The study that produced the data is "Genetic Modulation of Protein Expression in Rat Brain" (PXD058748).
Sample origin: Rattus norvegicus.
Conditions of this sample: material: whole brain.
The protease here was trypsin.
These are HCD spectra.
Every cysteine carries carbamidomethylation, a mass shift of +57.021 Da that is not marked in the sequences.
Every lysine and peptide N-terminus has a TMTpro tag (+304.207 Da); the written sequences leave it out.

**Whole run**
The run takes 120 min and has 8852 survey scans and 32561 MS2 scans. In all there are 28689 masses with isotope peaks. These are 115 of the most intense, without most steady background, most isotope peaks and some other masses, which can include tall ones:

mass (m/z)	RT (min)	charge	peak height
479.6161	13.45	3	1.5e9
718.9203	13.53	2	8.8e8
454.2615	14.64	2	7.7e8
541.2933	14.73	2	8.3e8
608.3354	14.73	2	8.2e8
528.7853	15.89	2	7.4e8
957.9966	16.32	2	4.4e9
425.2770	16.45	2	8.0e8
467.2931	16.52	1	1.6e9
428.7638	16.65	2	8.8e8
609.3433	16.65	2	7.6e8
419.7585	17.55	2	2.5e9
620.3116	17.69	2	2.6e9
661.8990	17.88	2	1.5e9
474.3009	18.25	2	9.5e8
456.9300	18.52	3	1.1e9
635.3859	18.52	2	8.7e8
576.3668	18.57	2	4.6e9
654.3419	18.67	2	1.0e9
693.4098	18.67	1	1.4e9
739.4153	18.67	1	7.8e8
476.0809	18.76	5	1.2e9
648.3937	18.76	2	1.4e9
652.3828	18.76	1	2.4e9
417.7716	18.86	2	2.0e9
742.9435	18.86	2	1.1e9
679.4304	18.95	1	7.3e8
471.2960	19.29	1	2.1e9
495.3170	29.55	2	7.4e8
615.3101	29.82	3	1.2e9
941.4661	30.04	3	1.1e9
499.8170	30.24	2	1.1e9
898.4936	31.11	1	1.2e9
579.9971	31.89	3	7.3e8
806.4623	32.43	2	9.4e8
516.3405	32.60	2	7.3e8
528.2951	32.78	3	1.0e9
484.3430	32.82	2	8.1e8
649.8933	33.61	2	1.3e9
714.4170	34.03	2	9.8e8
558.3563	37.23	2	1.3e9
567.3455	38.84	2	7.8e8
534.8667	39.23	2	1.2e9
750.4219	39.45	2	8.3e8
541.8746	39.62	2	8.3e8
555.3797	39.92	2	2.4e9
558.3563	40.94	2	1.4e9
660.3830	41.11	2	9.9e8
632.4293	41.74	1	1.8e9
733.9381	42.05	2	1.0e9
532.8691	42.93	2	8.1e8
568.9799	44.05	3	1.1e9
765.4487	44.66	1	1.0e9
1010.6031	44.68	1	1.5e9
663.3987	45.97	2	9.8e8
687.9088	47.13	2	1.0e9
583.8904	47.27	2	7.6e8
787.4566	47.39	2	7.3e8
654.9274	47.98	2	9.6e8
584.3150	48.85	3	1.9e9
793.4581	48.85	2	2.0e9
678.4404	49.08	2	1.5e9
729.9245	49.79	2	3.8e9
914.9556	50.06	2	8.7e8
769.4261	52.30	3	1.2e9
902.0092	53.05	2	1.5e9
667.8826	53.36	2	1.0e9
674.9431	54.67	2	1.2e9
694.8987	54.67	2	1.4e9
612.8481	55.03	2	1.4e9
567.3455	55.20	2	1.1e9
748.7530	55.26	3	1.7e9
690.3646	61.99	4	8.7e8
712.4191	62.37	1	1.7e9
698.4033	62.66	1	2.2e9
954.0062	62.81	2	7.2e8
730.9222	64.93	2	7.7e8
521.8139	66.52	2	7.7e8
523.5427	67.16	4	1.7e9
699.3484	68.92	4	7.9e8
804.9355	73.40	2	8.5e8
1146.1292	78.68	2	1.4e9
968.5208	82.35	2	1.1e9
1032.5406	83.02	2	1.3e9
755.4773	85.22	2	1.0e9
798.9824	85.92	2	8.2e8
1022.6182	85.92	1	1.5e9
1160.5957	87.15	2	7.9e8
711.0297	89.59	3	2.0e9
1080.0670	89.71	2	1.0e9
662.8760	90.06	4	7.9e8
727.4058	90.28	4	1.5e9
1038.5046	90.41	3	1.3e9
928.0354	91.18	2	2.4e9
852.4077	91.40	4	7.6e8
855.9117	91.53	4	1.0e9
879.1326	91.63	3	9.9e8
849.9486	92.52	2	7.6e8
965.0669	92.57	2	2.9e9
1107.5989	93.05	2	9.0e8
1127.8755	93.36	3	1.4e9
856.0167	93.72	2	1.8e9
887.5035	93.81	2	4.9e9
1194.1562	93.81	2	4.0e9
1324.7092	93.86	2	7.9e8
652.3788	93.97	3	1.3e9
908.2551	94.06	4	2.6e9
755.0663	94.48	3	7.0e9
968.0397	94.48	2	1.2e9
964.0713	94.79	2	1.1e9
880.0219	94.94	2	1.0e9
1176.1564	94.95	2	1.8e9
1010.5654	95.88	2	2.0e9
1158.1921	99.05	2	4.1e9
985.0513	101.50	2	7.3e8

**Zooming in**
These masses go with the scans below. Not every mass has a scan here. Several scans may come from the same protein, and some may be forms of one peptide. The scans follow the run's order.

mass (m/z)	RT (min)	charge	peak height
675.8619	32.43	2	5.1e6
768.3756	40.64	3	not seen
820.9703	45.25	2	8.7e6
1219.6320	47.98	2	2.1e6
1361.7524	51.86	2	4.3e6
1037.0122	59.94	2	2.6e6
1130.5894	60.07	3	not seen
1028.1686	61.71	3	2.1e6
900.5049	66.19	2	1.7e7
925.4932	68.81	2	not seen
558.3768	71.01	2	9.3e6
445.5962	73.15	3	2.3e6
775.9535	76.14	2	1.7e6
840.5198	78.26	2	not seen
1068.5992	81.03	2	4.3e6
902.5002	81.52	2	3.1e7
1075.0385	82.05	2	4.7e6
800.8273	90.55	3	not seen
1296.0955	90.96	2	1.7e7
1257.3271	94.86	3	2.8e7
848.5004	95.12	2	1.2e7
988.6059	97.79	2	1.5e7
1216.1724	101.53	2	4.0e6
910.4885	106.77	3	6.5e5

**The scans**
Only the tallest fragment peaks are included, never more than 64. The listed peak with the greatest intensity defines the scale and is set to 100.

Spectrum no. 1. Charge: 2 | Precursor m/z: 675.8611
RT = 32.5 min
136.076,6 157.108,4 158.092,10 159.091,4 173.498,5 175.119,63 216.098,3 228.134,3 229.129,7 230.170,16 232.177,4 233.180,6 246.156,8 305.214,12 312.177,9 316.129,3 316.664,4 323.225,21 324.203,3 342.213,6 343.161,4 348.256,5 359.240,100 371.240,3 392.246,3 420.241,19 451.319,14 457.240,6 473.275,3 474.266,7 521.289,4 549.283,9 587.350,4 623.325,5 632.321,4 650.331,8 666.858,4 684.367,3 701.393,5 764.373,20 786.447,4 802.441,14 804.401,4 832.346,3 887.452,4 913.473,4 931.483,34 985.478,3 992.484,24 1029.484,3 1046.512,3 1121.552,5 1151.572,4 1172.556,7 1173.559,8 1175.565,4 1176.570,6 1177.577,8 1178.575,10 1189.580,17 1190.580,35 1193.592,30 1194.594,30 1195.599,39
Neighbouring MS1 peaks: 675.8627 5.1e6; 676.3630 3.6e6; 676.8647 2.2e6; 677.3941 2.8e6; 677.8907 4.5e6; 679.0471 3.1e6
Peaks accounted for: y1-H2O 157.11 | y1-NH3 158.09 | y1 175.12 | int TN 216.10 | int NL 228.13 | y2-NH3 229.13 | y2 246.16 | tag ion 305.21 | y3-NH3 342.21 | int NLD 343.16 | y3 359.24 | a1 392.25 | b1 420.24 | y4-NH3 457.24 | y4 474.27 | a2 521.29 | b2 549.28 | y5 587.35 | b3-H2O 632.32 | b3 650.33 | p-H2O(2+) 666.86 | y6-NH3 684.37 | y6 701.39 | b4 764.37 | y7 802.44 | y8-H2O 913.47 | y8 931.48 | b6 992.48
Proposed peptide: DETNLDLAR - very strong
Source protein: DNA repair endonuclease XPF (Ercc4, D3ZT95)

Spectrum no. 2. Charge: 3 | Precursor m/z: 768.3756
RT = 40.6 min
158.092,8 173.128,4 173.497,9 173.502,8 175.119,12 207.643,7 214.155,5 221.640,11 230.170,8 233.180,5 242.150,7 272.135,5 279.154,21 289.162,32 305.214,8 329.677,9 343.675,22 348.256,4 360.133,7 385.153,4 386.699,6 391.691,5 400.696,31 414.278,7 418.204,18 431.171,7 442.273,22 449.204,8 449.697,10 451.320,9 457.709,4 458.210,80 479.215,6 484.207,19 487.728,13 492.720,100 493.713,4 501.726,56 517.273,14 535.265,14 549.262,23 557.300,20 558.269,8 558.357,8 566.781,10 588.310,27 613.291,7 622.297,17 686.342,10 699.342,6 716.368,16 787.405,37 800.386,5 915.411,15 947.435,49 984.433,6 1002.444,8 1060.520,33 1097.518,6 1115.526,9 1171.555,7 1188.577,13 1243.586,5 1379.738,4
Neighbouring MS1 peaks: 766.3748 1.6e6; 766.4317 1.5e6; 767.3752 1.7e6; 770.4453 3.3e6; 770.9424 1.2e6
Peaks accounted for: y1-NH3 158.09 | y1 175.12 | int LQ-CO 214.16 | b1(2+) 221.64 | int LQ 242.15 | y3-NH3 272.14 | b2(2+) 279.15 | y3 289.16 | tag ion 305.21 | b3(2+) 343.68 | int CAQ 360.13 | b4-H2O(2+) 391.69 | b4(2+) 400.70 | a1 414.28 | y4 418.20 | int CAQA 431.17 | b1 442.27 | b5-H2O(2+) 449.20 | b5-NH3(2+) 449.70 | b5(2+) 458.21 | b6-H2O(2+) 492.72 | b6(2+) 501.73 | y5 517.27 | b7-H2O(2+) 549.26 | b2 557.30 | b7(2+) 558.27 | y6 588.31 | b8-H2O(2+) 613.29 | b8(2+) 622.30 | b3 686.34 | y7-NH3 699.34 | y7 716.37 | y8 787.41 | b4 800.39 | b5 915.41 | y9 947.44 | b6-H2O 984.43 | b6 1002.44 | y10 1060.52 | b7-H2O 1097.52 | b7 1115.53 | y11-NH3 1171.56 | y11 1188.58 | b8 1243.59
Proposed peptide: HDENDSLQLCAQAVEGGR - strong
Source protein: E3 ubiquitin-protein ligase Praja-2 (Pja2, Q63364)

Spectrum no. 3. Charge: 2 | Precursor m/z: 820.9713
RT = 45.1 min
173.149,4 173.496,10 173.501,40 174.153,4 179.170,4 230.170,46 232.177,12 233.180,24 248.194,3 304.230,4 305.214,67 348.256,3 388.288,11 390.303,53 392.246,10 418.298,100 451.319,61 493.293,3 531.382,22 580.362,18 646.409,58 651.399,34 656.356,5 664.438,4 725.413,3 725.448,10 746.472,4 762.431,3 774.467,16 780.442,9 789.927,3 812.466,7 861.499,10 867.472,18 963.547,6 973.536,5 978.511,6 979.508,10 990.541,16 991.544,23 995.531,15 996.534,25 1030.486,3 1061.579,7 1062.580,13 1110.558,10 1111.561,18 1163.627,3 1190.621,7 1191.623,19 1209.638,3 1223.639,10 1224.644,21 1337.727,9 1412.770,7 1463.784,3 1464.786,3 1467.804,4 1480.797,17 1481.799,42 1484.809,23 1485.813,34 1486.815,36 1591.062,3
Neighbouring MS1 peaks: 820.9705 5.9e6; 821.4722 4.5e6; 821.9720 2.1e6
Peaks accounted for: tag ion 305.21 | a1 390.30 | b1 418.30 | y1 451.32 | b2 531.38 | y2 580.36 | b3 646.41 | y3 651.40 | a4 746.47 | y4-H2O 762.43 | b4 774.47 | y4 780.44 | b5 861.50 | y5 867.47 | y6-NH3 978.51 | b6 990.54 | y6 995.53 | b7 1061.58 | y7 1110.56 | b8 1190.62 | y8 1223.64
Proposed peptide: ILDQSEAEK - very strong
Source protein: Major vault protein (Mvp, Q62667)

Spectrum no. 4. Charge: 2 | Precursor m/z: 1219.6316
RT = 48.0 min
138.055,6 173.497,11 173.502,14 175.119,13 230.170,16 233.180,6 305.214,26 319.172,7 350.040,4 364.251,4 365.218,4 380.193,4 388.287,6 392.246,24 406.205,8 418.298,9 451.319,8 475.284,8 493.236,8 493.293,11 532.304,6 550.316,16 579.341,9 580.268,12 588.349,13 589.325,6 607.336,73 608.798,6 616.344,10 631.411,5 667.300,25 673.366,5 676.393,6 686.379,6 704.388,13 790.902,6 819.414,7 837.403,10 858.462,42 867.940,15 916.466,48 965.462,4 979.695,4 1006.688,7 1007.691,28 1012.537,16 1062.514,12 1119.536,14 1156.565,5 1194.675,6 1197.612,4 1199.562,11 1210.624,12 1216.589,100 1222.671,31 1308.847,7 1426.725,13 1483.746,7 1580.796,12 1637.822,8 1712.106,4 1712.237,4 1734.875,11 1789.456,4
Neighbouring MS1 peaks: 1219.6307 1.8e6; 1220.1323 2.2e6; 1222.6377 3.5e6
Peaks accounted for: y1 175.12 | tag ion 305.21 | y3 319.17 | a1 364.25 | int PGPL 365.22 | int PGPQ 380.19 | b1 392.25 | y4 406.21 | b2-H2O 475.28 | y5 493.24 | b2 493.29 | b3-H2O 532.30 | b3 550.32 | a4 579.34 | y6 580.27 | b4-H2O 589.33 | b4 607.34 | y13(2+) 608.80 | y7 667.30 | a5 676.39 | b5-H2O 686.38 | b5 704.39 | y17(2+) 790.90 | y18(2+) 819.41 | y9 837.40 | b7 858.46 | y19(2+) 867.94 | y20(2+) 916.47 | y10 965.46 | b9 1012.54 | y11 1062.51 | y12 1119.54 | a11 1194.68 | y13-NH3 1199.56 | p-H2O(2+) 1210.62 | y13 1216.59 | b11 1222.67 | y15 1426.73 | y16 1483.75 | y17 1580.80 | y18 1637.82 | y19 1734.88
Proposed peptide: STGGPPGPGPLPGPQGLSSSSGSR - very strong
Source protein: Arf-GAP with GTPase, ANK repeat and PH domain-containing protein 2 (Agap2, Q8CGU4)

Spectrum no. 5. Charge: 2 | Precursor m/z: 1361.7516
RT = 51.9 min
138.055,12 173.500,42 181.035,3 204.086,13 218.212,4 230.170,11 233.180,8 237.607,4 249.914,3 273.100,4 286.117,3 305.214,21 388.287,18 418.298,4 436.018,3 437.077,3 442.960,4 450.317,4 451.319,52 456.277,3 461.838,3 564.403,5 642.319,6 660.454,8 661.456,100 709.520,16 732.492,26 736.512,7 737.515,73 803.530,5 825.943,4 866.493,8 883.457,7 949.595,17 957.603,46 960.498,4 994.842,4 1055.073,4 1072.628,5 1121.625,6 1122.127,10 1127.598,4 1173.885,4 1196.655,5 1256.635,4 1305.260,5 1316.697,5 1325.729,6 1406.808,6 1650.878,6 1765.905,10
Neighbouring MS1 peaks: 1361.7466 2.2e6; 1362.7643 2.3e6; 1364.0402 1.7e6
Peaks accounted for: tag ion 305.21 | y1 451.32 | y2 564.40 | y3 661.46 | a1 709.52 | y4 732.49 | b1 737.52 | y5 803.53 | b9(2+) 825.94 | b10(2+) 883.46 | b3 949.60 | y7 957.60 | b12(2+) 960.50 | y8 1072.63 | b16-H2O(2+) 1127.60 | y10 1316.70 | b7 1406.81 | b9 1650.88 | b10 1765.91
Proposed peptide: KPDQTLDEDDPGAAPLK - very strong
Source protein: Basigin (Bsg, P26453)

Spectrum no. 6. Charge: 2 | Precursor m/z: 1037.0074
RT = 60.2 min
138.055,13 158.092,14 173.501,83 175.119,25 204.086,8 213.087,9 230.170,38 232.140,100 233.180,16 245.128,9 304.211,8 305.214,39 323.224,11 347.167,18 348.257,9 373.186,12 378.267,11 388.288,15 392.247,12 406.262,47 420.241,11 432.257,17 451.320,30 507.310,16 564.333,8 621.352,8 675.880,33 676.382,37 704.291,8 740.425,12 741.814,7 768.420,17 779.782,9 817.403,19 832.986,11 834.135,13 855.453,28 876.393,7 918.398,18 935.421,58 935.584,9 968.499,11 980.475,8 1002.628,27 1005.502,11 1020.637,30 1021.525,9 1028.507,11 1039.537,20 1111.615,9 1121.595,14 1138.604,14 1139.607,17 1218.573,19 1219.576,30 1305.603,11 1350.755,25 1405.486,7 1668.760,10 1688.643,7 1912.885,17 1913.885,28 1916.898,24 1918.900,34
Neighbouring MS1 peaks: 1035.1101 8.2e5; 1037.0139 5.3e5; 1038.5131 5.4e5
Peaks accounted for: y1-NH3 158.09 | y1 175.12 | y2 232.14 | tag ion 305.21 | y3 347.17 | int PFQ 373.19 | a1 378.27 | b1 406.26 | b2 507.31 | b3 564.33 | b4 621.35 | int PFQSED 704.29 | a5 740.43 | b5 768.42 | b6 855.45 | y8-NH3 918.40 | y8 935.42 | b8-H2O 1021.53 | p-NH3(2+) 1028.51 | b8 1039.54 | b9 1138.60 | b9 iso1 1139.61 | y11 1218.57 | y12 1305.60
Proposed peptide: TTGGFSPSVPFQSEDGR - strong
Source protein: Bridge-like lipid transfer protein family member 1 (Bltp1, F1LVK0)

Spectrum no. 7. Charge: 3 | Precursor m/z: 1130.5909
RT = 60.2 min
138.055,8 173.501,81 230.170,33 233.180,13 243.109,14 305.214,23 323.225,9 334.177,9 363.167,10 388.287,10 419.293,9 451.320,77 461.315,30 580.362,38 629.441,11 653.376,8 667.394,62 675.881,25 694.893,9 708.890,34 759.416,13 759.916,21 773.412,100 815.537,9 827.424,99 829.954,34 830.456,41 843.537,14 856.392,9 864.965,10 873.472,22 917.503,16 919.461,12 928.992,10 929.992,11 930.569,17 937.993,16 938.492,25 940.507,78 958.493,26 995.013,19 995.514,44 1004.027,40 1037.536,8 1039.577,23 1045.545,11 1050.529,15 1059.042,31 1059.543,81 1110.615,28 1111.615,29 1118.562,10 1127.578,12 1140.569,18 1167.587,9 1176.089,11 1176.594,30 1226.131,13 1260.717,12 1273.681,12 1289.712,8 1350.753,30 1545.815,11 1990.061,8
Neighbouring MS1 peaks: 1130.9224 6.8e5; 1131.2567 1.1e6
Peaks accounted for: int NQ 243.11 | tag ion 305.21 | int YAV 334.18 | int QYA 363.17 | y1 451.32 | b1 461.32 | y2 580.36 | a3 629.44 | y3 667.39 | b11(2+) 708.89 | b12(2+) 773.41 | a5 815.54 | y4 827.42 | b13(2+) 829.95 | b13(2+) iso1 830.46 | b5 843.54 | b14-NH3(2+) 864.97 | b14(2+) 873.47 | b15-H2O(2+) 928.99 | b6 930.57 | b15(2+) 937.99 | b15(2+) iso1 938.49 | y5 940.51 | b16(2+) 995.01 | b16(2+) iso1 995.51 | y6 1039.58 | b17-NH3(2+) 1050.53 | b17(2+) 1059.04 | y7 1110.62 | y7 iso1 1111.62 | b18(2+) 1140.57 | b19-NH3(2+) 1167.59 | b19(2+) 1176.09 | y8 1273.68 | b12 1545.82
Proposed peptide: RPVSVSPSSSQEISENQYAVICSEK - very strong
Source protein: Syntaxin-binding protein 5 (Stxbp5, Q9WU70)

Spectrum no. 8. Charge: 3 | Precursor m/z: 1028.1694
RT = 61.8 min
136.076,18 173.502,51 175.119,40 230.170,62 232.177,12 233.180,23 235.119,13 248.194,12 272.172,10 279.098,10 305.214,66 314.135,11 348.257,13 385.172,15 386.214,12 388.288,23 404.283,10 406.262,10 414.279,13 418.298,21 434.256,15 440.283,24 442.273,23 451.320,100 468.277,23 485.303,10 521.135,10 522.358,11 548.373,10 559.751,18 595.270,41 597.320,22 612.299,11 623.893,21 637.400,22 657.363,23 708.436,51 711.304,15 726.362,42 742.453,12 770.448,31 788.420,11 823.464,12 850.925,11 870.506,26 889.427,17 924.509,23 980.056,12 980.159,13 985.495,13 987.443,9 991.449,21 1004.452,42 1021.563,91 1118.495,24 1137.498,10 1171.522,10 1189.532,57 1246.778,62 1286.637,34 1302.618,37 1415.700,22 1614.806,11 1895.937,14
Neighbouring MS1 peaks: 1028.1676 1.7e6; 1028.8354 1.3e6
Peaks accounted for: imm Y 136.08 | int HP 235.12 | int YD 279.10 | tag ion 305.21 | int PTD 314.14 | int PTDA 385.17 | a1 440.28 | y1 451.32 | b1 468.28 | b2 597.32 | y2 637.40 | y3 708.44 | b3 726.36 | y4 823.46 | b4 889.43 | y5 924.51 | b5 1004.45 | y6 1021.56 | b6 1118.50 | b7-H2O 1171.52 | b7 1189.53 | b8 1302.62 | b9 1415.70
Proposed peptide: YEEYDNAIITM(ox)M(ox)NHPTDAWK - strong
Source protein: Clathrin heavy chain 1 (Cltc, P11442)

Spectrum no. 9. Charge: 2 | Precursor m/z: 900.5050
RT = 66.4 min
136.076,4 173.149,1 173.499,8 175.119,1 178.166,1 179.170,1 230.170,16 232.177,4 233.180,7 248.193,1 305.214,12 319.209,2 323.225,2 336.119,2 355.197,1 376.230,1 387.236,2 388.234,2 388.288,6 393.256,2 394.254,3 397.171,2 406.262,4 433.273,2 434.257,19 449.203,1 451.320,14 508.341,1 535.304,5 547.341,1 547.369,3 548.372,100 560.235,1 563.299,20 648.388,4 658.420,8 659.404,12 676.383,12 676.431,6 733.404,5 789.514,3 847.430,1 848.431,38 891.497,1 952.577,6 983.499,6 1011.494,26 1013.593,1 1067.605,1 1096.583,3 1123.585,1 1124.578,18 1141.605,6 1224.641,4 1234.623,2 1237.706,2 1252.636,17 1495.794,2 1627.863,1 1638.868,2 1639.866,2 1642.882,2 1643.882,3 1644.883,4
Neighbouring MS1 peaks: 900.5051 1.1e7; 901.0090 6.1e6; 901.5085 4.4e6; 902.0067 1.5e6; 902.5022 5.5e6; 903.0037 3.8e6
Peaks accounted for: imm Y 136.08 | tag ion 305.21 | int GDY 336.12 | a1 406.26 | b1 434.26 | int LGDY 449.20 | y1 451.32 | a2 535.30 | y2 548.37 | b2 563.30 | a3 648.39 | y3-H2O 658.42 | y3-NH3 659.40 | b3 676.38 | y3 676.43 | b4 733.40 | y4 789.51 | b5 848.43 | p-H2O(2+) 891.50 | y5 952.58 | a6 983.50 | b6 1011.49 | y6 1067.61 | a7 1096.58 | b7 1124.58 | a8 1224.64 | b8-H2O 1234.62 | y8 1237.71 | b8 1252.64
Proposed peptide: EELGDYLQPK - very strong
Source protein: Large ribosomal subunit protein mL46 (Mrpl46, Q5RK00)

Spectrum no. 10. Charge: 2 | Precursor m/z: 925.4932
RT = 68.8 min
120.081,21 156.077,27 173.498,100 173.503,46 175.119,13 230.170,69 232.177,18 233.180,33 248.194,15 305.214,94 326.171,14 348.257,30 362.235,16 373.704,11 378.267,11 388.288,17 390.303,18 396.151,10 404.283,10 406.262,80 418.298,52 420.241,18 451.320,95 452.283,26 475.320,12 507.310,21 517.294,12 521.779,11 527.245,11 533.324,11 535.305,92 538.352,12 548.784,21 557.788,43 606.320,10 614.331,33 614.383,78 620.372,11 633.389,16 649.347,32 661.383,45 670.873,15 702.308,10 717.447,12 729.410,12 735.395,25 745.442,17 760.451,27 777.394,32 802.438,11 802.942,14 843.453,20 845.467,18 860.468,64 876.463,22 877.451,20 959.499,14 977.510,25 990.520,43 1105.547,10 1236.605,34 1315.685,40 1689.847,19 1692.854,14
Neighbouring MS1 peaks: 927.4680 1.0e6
Peaks accounted for: imm F 120.08 | tag ion 305.21 | int PLD 326.17 | a1 378.27 | b1 406.26 | y1 451.32 | a2 507.31 | b2-H2O 517.29 | b2 535.31 | y2 614.38 | y8-H2O(2+) 649.35 | int PLDFND 702.31 | a4 717.45 | y3 729.41 | b4 745.44 | y4 843.45 | b5 860.47 | y5 990.52 | y6 1105.55 | b8 1236.61 | y8 1315.69
Proposed peptide: TEPLDFNDYK - very strong
Source protein: Zinc finger E-box binding homeobox 2 (Zeb2, A0A8I6GES1)

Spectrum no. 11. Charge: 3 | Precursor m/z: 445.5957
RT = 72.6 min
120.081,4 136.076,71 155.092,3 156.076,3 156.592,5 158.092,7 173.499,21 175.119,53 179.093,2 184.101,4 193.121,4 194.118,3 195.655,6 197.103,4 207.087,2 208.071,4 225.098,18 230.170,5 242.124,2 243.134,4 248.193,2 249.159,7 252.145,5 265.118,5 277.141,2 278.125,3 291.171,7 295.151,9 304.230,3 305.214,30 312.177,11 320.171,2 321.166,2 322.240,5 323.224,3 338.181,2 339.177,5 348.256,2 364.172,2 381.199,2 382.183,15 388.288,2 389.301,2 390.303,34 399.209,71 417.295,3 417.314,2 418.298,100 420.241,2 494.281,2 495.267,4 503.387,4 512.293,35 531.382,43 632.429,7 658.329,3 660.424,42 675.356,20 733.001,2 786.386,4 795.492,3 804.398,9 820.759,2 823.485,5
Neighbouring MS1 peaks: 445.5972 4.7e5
Peaks accounted for: imm Y 136.08 | y2(2+) 156.59 | y1-NH3 158.09 | y1 175.12 | int SH-CO 197.10 | int SH-H2O 207.09 | int SH 225.10 | int LE 243.13 | y2-NH3 295.15 | tag ion 305.21 | y2 312.18 | y5(2+) 338.18 | y3-H2O 381.20 | y3-NH3 382.18 | a1 390.30 | y3 399.21 | b1 418.30 | y4-H2O 494.28 | y4-NH3 495.27 | a2 503.39 | y4 512.29 | b2 531.38 | a3 632.43 | y5-NH3 658.33 | b3 660.42 | y5 675.36 | y6-H2O 786.39 | a4 795.49 | y6 804.40 | b4 823.49
Proposed peptide: ILEYISHR - very strong
Source protein: Endoribonuclease LACTB2 (Lactb2, Q561R9)

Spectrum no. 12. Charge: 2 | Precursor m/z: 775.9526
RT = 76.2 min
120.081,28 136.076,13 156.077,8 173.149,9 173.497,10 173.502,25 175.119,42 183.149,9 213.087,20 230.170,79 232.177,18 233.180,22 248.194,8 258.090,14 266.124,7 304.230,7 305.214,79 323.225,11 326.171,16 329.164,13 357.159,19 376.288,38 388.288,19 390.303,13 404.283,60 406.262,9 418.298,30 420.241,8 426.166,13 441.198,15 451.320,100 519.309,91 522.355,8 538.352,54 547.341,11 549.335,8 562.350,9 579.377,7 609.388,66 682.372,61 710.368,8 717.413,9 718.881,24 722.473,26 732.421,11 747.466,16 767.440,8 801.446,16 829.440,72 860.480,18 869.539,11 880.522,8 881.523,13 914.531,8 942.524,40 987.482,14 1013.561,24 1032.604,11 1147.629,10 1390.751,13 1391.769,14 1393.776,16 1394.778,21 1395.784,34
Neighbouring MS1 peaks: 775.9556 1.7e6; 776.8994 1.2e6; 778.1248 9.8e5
Peaks accounted for: imm F 120.08 | imm Y 136.08 | tag ion 305.21 | a1 376.29 | b1 404.28 | int DYF 426.17 | y1 451.32 | b2 519.31 | y2 538.35 | y3 609.39 | b3 682.37 | y4 722.47 | p-NH3(2+) 767.44 | a4 801.45 | b4 829.44 | y5 869.54 | a5 914.53 | b5 942.52 | b6 1013.56 | y6 1032.60 | y7 1147.63
Proposed peptide: VDYFIASK - strong
Source protein: Translocation protein SEC62 (Sec62, Q7TP42)

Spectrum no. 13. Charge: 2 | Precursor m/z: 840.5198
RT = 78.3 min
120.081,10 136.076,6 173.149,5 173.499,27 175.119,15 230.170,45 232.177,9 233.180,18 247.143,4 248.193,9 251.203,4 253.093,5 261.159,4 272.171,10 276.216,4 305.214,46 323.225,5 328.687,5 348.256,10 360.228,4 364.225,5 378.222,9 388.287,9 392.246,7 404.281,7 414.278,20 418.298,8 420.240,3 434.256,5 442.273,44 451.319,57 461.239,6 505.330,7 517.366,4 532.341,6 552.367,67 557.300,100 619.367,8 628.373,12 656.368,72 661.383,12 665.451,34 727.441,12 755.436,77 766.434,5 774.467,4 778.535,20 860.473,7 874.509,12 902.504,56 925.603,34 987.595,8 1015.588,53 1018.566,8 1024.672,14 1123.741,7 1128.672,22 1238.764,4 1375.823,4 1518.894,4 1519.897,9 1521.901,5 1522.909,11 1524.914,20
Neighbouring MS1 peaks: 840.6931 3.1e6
Peaks accounted for: imm F 120.08 | int VF 247.14 | int FL 261.16 | tag ion 305.21 | int VFL 360.23 | b4(2+) 378.22 | a1 414.28 | b1 442.27 | y1 451.32 | int DVVF 461.24 | y2 552.37 | b2 557.30 | a3 628.37 | b3 656.37 | y3 665.45 | a4 727.44 | b4 755.44 | y4 778.54 | a5 874.51 | b5 902.50 | y5 925.60 | a6 987.60 | b6 1015.59 | y6 1024.67 | y7 1123.74 | b7 1128.67 | y8 1238.76
Proposed peptide: HDVVFLITK - very strong
Source protein: Clathrin heavy chain 1 (Cltc, P11442)

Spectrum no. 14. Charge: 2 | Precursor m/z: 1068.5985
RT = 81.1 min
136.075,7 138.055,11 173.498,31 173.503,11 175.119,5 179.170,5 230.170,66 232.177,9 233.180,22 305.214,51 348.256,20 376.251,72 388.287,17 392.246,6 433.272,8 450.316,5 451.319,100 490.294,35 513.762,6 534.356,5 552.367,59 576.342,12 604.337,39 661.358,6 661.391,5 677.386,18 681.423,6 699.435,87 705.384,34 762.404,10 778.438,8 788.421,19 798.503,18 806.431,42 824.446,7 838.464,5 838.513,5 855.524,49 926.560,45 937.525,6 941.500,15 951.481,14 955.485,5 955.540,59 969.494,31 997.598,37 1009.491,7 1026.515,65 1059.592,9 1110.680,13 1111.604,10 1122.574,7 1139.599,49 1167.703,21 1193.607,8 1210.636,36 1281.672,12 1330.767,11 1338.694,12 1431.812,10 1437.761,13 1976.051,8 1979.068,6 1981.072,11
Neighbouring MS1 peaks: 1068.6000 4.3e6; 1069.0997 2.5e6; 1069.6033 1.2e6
Peaks accounted for: imm Y 136.08 | tag ion 305.21 | a1 348.26 | b1 376.25 | y1 451.32 | b2 490.29 | y2-H2O 534.36 | y2 552.37 | a3 576.34 | b3 604.34 | a4 677.39 | y3-H2O 681.42 | y3 699.44 | b4 705.38 | a5 778.44 | b5-H2O 788.42 | y4 798.50 | b5 806.43 | y5 855.52 | y6 926.56 | a6 941.50 | b6-H2O 951.48 | b6 969.49 | y7 997.60 | b7-NH3 1009.49 | b7 1026.52 | p-H2O(2+) 1059.59 | y8 1110.68 | a8 1111.60 | b8-NH3 1122.57 | b8 1139.60 | y9 1167.70 | b9-NH3 1193.61 | b9 1210.64 | b10 1281.67 | y10 1330.77 | b11 1338.69 | y11 1431.81 | b12 1437.76
Proposed peptide: ANNTTYGLAAGVFTK - very strong
Source protein: Aldehyde dehydrogenase 1A1 (Aldh1a1, P51647)

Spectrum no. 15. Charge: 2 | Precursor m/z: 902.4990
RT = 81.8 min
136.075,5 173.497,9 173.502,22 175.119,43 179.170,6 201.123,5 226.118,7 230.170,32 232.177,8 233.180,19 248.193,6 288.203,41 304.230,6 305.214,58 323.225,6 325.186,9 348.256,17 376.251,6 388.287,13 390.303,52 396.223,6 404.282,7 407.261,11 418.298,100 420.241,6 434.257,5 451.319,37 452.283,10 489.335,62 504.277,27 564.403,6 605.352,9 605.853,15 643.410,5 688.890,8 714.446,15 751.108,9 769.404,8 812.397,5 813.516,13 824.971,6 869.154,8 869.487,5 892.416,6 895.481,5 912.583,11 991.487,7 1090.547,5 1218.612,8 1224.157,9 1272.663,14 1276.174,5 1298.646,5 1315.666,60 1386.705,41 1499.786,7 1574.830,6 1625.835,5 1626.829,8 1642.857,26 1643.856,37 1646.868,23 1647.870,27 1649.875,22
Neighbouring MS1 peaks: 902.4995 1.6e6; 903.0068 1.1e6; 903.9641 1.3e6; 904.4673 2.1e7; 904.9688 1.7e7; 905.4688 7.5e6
Peaks accounted for: y1 175.12 | int APG 226.12 | y2 288.20 | tag ion 305.21 | int PGAV 325.19 | a1 390.30 | b1 418.30 | b2 489.34 | y4 504.28 | b4 643.41 | b5 714.45 | b6 813.52 | y7 892.42 | b7 912.58 | y8 991.49 | y9 1090.55 | y11 1218.61 | y12-NH3 1298.65 | y12 1315.67 | y13 1386.71
Proposed peptide: IAPGAVVCVESEIR - very strong
Source protein: Dynactin subunit 6 (Dctn6, A0A8I5Y4I3)

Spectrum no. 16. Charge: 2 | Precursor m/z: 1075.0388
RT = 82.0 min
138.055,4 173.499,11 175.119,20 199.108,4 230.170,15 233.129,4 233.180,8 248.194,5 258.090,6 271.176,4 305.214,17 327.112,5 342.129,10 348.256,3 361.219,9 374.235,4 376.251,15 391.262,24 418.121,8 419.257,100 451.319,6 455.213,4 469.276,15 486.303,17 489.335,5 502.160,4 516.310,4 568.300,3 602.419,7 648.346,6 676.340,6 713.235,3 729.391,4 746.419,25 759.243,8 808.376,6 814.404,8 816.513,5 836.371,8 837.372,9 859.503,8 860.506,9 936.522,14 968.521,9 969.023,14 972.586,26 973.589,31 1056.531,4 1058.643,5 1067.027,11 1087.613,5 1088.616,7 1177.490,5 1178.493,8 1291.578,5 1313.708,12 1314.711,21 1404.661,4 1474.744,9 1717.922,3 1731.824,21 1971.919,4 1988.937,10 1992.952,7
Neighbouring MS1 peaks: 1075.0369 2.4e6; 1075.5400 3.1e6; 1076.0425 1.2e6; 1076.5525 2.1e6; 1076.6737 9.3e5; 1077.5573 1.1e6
Peaks accounted for: y1 175.12 | int PT 199.11 | int PC 258.09 | y2-NH3 271.18 | tag ion 305.21 | int PED 342.13 | a1 391.26 | int PCC 418.12 | b1 419.26 | int PEDI 455.21 | y4-NH3 469.28 | y4 486.30 | int CPED 502.16 | b2 516.31 | int PEDIL 568.30 | a3 648.35 | b3 676.34 | y6-NH3 729.39 | y6 746.42 | int PCCPED 759.24 | y13-H2O(2+) 808.38 | b4 836.37 | y7 859.50 | y7 iso1 860.51 | y8 972.59 | y8 iso1 973.59 | y9 1087.61 | b7 1177.49 | y11 1313.71
Proposed peptide: NPCCPEDILPYPTIR - very strong
Source protein: Rho GTPase activating protein 32 (Arhgap32, A0ABK0LN08)

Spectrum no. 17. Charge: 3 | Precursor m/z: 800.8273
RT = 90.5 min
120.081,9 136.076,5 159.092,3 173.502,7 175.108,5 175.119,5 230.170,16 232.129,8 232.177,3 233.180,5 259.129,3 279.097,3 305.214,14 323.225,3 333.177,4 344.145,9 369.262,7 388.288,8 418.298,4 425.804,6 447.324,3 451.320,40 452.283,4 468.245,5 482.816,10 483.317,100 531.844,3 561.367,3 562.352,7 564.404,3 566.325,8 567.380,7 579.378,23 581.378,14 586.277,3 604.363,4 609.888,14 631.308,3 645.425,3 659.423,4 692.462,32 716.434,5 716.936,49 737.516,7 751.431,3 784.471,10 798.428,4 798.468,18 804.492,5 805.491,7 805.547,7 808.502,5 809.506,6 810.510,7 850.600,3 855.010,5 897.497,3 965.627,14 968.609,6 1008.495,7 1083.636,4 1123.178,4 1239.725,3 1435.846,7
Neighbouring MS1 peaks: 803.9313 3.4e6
Peaks accounted for: imm Y 136.08 | int DY 279.10 | tag ion 305.21 | b1(2+) 369.26 | b2(2+) 425.80 | y1 451.32 | int PVGVD 468.25 | b3(2+) 483.32 | b4(2+) 531.84 | y2-H2O 561.37 | y2-NH3 562.35 | y2 579.38 | b5(2+) 581.38 | b6(2+) 609.89 | int PVGVDY 631.31 | b7(2+) 659.42 | y3 692.46 | b8(2+) 716.94 | b1 737.52 | b9(2+) 798.47 | y4 805.55 | b2 850.60 | b10(2+) 855.01 | b3 965.63 | y5 968.61 | y6 1083.64 | y8 1239.73 | y10 1435.85
Proposed peptide: KIDPVGVDYILQK - very strong
Source protein: Bridge-like lipid transfer protein family member 1 (Bltp1, F1LVK0)

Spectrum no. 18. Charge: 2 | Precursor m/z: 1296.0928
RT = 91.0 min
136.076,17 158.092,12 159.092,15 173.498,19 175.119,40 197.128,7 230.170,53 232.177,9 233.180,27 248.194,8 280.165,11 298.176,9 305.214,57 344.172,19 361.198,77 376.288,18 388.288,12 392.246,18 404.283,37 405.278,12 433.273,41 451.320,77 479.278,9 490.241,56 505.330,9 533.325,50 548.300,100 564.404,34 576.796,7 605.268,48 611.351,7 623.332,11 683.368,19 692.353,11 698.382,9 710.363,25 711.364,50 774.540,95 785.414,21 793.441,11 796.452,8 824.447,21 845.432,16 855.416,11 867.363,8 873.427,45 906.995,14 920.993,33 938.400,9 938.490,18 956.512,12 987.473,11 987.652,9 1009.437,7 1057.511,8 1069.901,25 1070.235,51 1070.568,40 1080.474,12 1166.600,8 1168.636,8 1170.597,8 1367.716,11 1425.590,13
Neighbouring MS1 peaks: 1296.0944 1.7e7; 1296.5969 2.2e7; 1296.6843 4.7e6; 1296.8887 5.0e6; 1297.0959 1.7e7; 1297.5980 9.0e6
Peaks accounted for: imm Y 136.08 | y1-NH3 158.09 | imm W 159.09 | y1 175.12 | tag ion 305.21 | y2-NH3 344.17 | y2 361.20 | a1 405.28 | b1 433.27 | y3 490.24 | b2 548.30 | y4 605.27 | a3 683.37 | b3 711.36 | a4 796.45 | b4 824.45 | y6 867.36 | y7 938.40 | b5 938.49 | y8 1009.44 | y9 1080.47 | b7 1166.60 | y12 1425.59
Proposed peptide: QDYINLDESEAAAFDDEWR - very strong
Source protein: Myeloid leukemia factor 2 (Mlf2, A0ABK0LWT5)

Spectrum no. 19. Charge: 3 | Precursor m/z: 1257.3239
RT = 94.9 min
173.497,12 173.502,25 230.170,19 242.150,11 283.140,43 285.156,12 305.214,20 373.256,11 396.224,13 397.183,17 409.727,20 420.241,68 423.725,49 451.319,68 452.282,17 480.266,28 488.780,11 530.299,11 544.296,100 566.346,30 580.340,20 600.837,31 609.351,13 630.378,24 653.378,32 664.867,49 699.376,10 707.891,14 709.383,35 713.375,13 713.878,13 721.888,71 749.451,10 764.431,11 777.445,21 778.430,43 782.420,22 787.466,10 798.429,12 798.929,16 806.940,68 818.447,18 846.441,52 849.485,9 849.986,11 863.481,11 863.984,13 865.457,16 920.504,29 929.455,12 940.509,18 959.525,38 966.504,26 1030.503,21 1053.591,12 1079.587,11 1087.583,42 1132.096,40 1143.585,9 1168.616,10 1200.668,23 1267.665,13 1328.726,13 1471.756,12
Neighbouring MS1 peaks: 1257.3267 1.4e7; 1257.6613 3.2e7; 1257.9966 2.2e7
Peaks accounted for: int LQ 242.15 | int NPA 283.14 | int NLG 285.16 | tag ion 305.21 | int INPA 396.22 | int NPAN 397.18 | b4(2+) 423.73 | y1 451.32 | b1 452.28 | b5(2+) 480.27 | b6(2+) 544.30 | y2 566.35 | b2 580.34 | b7(2+) 600.84 | y3 653.38 | b8(2+) 664.87 | b3 709.38 | b9-NH3(2+) 713.38 | b9-NH3(2+) iso1 713.88 | b9(2+) 721.89 | b10(2+) 778.43 | y4 782.42 | b11-NH3(2+) 798.43 | b11-NH3(2+) iso1 798.93 | b11(2+) 806.94 | a4 818.45 | b4 846.44 | b12(2+) 863.48 | b12(2+) iso1 863.98 | y5-CH4SO 865.46 | b13(2+) 920.50 | y5 929.46 | b5 959.53 | y6-CH4SO 966.50 | y6 1030.50 | y7-CH4SO 1079.59 | b6 1087.58 | y7 1143.59 | b7 1200.67 | y9-CH4SO 1267.67 | b8 1328.73 | y11-CH4SO 1471.76
Proposed peptide: FQEHLQLQNLGINPANIGFSTLTM(ox)ESDK - very strong
Source protein: Clathrin heavy chain 1 (Cltc, P11442)

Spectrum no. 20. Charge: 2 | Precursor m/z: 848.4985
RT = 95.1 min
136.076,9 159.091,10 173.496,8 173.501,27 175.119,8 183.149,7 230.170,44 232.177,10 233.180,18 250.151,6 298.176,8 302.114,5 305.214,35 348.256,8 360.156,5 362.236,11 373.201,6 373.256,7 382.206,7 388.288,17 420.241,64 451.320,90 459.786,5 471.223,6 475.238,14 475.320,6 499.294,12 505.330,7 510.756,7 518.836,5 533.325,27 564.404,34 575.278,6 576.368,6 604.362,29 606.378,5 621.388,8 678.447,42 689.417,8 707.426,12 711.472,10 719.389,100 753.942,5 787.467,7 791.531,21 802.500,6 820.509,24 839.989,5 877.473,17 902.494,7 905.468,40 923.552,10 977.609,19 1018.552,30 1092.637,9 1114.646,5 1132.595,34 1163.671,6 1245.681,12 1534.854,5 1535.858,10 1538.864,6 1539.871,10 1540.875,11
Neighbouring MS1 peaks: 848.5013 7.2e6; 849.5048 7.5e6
Peaks accounted for: imm W 159.09 | int DW 302.11 | tag ion 305.21 | b1 420.24 | y1 451.32 | a2 505.33 | b2 533.33 | y2 564.40 | a3 576.37 | b3 604.36 | y3 678.45 | b4 719.39 | y4 791.53 | p-NH3(2+) 839.99 | a5 877.47 | b5 905.47 | y5 977.61 | b6 1018.55 | y6 1092.64 | b7 1132.60 | y7 1163.67 | b8 1245.68
Proposed peptide: DLADWLNIK - very strong
Source protein: Activating signal cointegrator 1 complex subunit 3 (Ascc3, F1LPQ2)

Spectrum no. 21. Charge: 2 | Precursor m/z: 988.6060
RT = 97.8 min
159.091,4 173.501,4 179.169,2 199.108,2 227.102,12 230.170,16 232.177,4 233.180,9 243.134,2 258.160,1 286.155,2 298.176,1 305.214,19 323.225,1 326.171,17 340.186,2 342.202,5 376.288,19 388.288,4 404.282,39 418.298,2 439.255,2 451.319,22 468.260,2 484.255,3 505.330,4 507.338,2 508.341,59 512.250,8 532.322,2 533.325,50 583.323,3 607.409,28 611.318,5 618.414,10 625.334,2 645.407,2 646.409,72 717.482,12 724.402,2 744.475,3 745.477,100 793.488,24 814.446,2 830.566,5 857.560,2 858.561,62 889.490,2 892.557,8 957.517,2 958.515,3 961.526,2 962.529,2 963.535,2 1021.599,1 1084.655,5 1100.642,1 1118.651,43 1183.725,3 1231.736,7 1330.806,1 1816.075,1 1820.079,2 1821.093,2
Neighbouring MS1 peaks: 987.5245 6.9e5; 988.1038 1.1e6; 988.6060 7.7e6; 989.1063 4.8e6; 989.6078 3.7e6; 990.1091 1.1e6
Peaks accounted for: imm W 159.09 | int PE-CO 199.11 | int PE 227.10 | int EL 243.13 | int VW-CO 258.16 | int VW 286.16 | tag ion 305.21 | int PEV 326.17 | int IPE 340.19 | int ELV 342.20 | a1 376.29 | b1 404.28 | int VIPE 439.26 | y1 451.32 | a2 505.33 | y2 508.34 | int PEVW 512.25 | b2 533.33 | y3 607.41 | int PEVWV 611.32 | a3 618.41 | b3 646.41 | a4 717.48 | b4 745.48 | y4 793.49 | a5 830.57 | b5 858.56 | y5 892.56 | y6 1021.60 | b7 1084.66 | y7-H2O 1100.64 | y7 1118.65 | b8 1183.73 | y8 1231.74 | y9 1330.81
Proposed peptide: VELVIPEVWVGK - very strong
Source protein: Alpha-mannosidase 2C1 (Man2c1, P21139)

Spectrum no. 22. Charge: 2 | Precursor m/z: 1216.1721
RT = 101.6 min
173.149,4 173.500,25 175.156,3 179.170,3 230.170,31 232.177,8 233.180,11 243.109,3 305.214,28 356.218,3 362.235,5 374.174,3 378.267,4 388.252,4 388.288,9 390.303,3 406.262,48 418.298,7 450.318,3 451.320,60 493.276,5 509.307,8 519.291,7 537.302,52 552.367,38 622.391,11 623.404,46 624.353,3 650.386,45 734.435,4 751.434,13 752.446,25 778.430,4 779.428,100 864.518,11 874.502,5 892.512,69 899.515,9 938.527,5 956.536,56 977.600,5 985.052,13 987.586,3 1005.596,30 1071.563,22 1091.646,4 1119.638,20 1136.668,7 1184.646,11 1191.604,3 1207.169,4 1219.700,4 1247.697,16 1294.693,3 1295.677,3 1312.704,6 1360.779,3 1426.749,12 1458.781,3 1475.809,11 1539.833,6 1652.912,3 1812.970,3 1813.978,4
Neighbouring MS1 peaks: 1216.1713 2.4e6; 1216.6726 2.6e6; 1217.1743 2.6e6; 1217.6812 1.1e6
Peaks accounted for: int NQ 243.11 | tag ion 305.21 | int LEL 356.22 | int MLE 374.17 | a1 378.27 | b1 406.26 | y1 451.32 | a2 509.31 | b2-H2O 519.29 | b2 537.30 | y2 552.37 | a3 622.39 | y3 623.40 | b3 650.39 | y4-H2O 734.44 | a4 751.43 | y4 752.45 | b4 779.43 | a5 864.52 | b5-H2O 874.50 | b5 892.51 | y5 899.52 | y6-H2O 938.53 | y6 956.54 | a6 977.60 | b6-H2O 987.59 | b6 1005.60 | y7 1071.56 | a7 1091.65 | b7 1119.64 | y8 1184.65 | p-H2O(2+) 1207.17 | a8 1219.70 | b8 1247.70 | y9-H2O 1294.69 | y9-NH3 1295.68 | y9 1312.70 | b9 1360.78 | y10 1426.75 | b10-NH3 1458.78 | b10 1475.81 | y11 1539.83 | y12 1652.91
Proposed peptide: TMLELLNQLDGFEATK - very strong
Source protein: 26S proteasome regulatory subunit 8 (Psmc5, P62198)

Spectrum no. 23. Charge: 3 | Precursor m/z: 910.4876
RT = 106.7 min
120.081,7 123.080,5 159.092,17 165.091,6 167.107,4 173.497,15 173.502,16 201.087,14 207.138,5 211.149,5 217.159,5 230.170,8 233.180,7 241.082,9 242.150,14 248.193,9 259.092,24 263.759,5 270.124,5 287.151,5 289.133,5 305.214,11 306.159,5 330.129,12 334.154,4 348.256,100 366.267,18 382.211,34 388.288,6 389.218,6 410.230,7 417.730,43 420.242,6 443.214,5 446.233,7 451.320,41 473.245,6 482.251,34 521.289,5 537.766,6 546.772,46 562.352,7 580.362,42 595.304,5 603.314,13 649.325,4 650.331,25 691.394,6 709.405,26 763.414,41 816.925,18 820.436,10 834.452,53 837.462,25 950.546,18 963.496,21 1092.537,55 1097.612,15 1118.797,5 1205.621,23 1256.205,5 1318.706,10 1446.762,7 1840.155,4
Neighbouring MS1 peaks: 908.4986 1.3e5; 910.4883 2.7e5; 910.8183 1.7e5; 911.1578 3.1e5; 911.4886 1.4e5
Peaks accounted for: imm F 120.08 | imm W 159.09 | int AE 201.09 | int EE-H2O 241.08 | int LQ 242.15 | int EE 259.09 | tag ion 305.21 | int WF-CO 306.16 | int AEE 330.13 | int WF 334.15 | int FLQ 389.22 | y4-H2O(2+) 410.23 | b1 420.24 | int ELAE 443.21 | y1 451.32 | b2 521.29 | y2-H2O 562.35 | y2 580.36 | b3 650.33 | y3-H2O 691.39 | y3 709.41 | b4 763.41 | y4-NH3 820.44 | b5 834.45 | y4 837.46 | y5 950.55 | b6 963.50 | b7 1092.54 | y6 1097.61 | b8 1205.62 | b9 1318.71 | b10 1446.76
Proposed peptide: DTELAEELLQWFLQEEK - very strong
Source protein: Clathrin heavy chain 1 (Cltc, P11442)

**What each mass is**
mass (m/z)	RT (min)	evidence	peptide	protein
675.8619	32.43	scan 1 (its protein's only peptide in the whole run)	DETNLDLAR	Ercc4 (rests on one peptide)
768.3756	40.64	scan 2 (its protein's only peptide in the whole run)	HDENDSLQLCAQAVEGGR	Pja2 (rests on one peptide)
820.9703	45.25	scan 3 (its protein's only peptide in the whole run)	ILDQSEAEK	Mvp (rests on one peptide)
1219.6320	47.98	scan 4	STGGPPGPGPLPGPQGLSSSSGSR	Agap2
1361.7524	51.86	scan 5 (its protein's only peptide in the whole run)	KPDQTLDEDDPGAAPLK	Bsg (rests on one peptide)
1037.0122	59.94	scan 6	TTGGFSPSVPFQSEDGR	Bltp1
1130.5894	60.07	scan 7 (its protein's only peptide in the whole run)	RPVSVSPSSSQEISENQYAVICSEK	Stxbp5 (rests on one peptide)
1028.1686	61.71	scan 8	YEEYDNAIITM(ox)M(ox)NHPTDAWK	Cltc
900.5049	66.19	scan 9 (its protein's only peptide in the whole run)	EELGDYLQPK	Mrpl46 (rests on one peptide)
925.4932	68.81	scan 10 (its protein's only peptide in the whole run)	TEPLDFNDYK	Zeb2 (rests on one peptide)
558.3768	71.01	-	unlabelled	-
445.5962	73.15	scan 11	ILEYISHR	Lactb2
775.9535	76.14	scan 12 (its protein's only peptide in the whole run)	VDYFIASK	Sec62 (rests on one peptide)
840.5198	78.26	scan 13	HDVVFLITK	Cltc
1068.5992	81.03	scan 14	ANNTTYGLAAGVFTK	Aldh1a1
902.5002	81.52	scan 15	IAPGAVVCVESEIR	Dctn6
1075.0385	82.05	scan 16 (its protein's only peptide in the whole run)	NPCCPEDILPYPTIR	Arhgap32 (rests on one peptide)
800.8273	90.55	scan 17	KIDPVGVDYILQK	Bltp1
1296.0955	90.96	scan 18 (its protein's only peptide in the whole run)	QDYINLDESEAAAFDDEWR	Mlf2 (rests on one peptide)
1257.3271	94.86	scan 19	FQEHLQLQNLGINPANIGFSTLTM(ox)ESDK	Cltc
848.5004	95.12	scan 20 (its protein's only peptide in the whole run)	DLADWLNIK	Ascc3 (rests on one peptide)
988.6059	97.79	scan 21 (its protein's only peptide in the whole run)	VELVIPEVWVGK	Man2c1 (rests on one peptide)
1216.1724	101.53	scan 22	TMLELLNQLDGFEATK	Psmc5
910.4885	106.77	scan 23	DTELAEELLQWFLQEEK	Cltc

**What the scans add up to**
- Scans 6 and 17: 2 peptides of Bridge-like lipid transfer protein family member 1 (Bltp1, F1LVK0). These scans cover residues 3772-3788 and 4979-4991 of its 5042 residues.
- Scans 8, 13, 19 and 23: 4 peptides of Clathrin heavy chain 1 (Cltc, P11442). These scans cover residues 9-36, 270-278, 1368-1387 and 1546-1562 of its 1675 residues.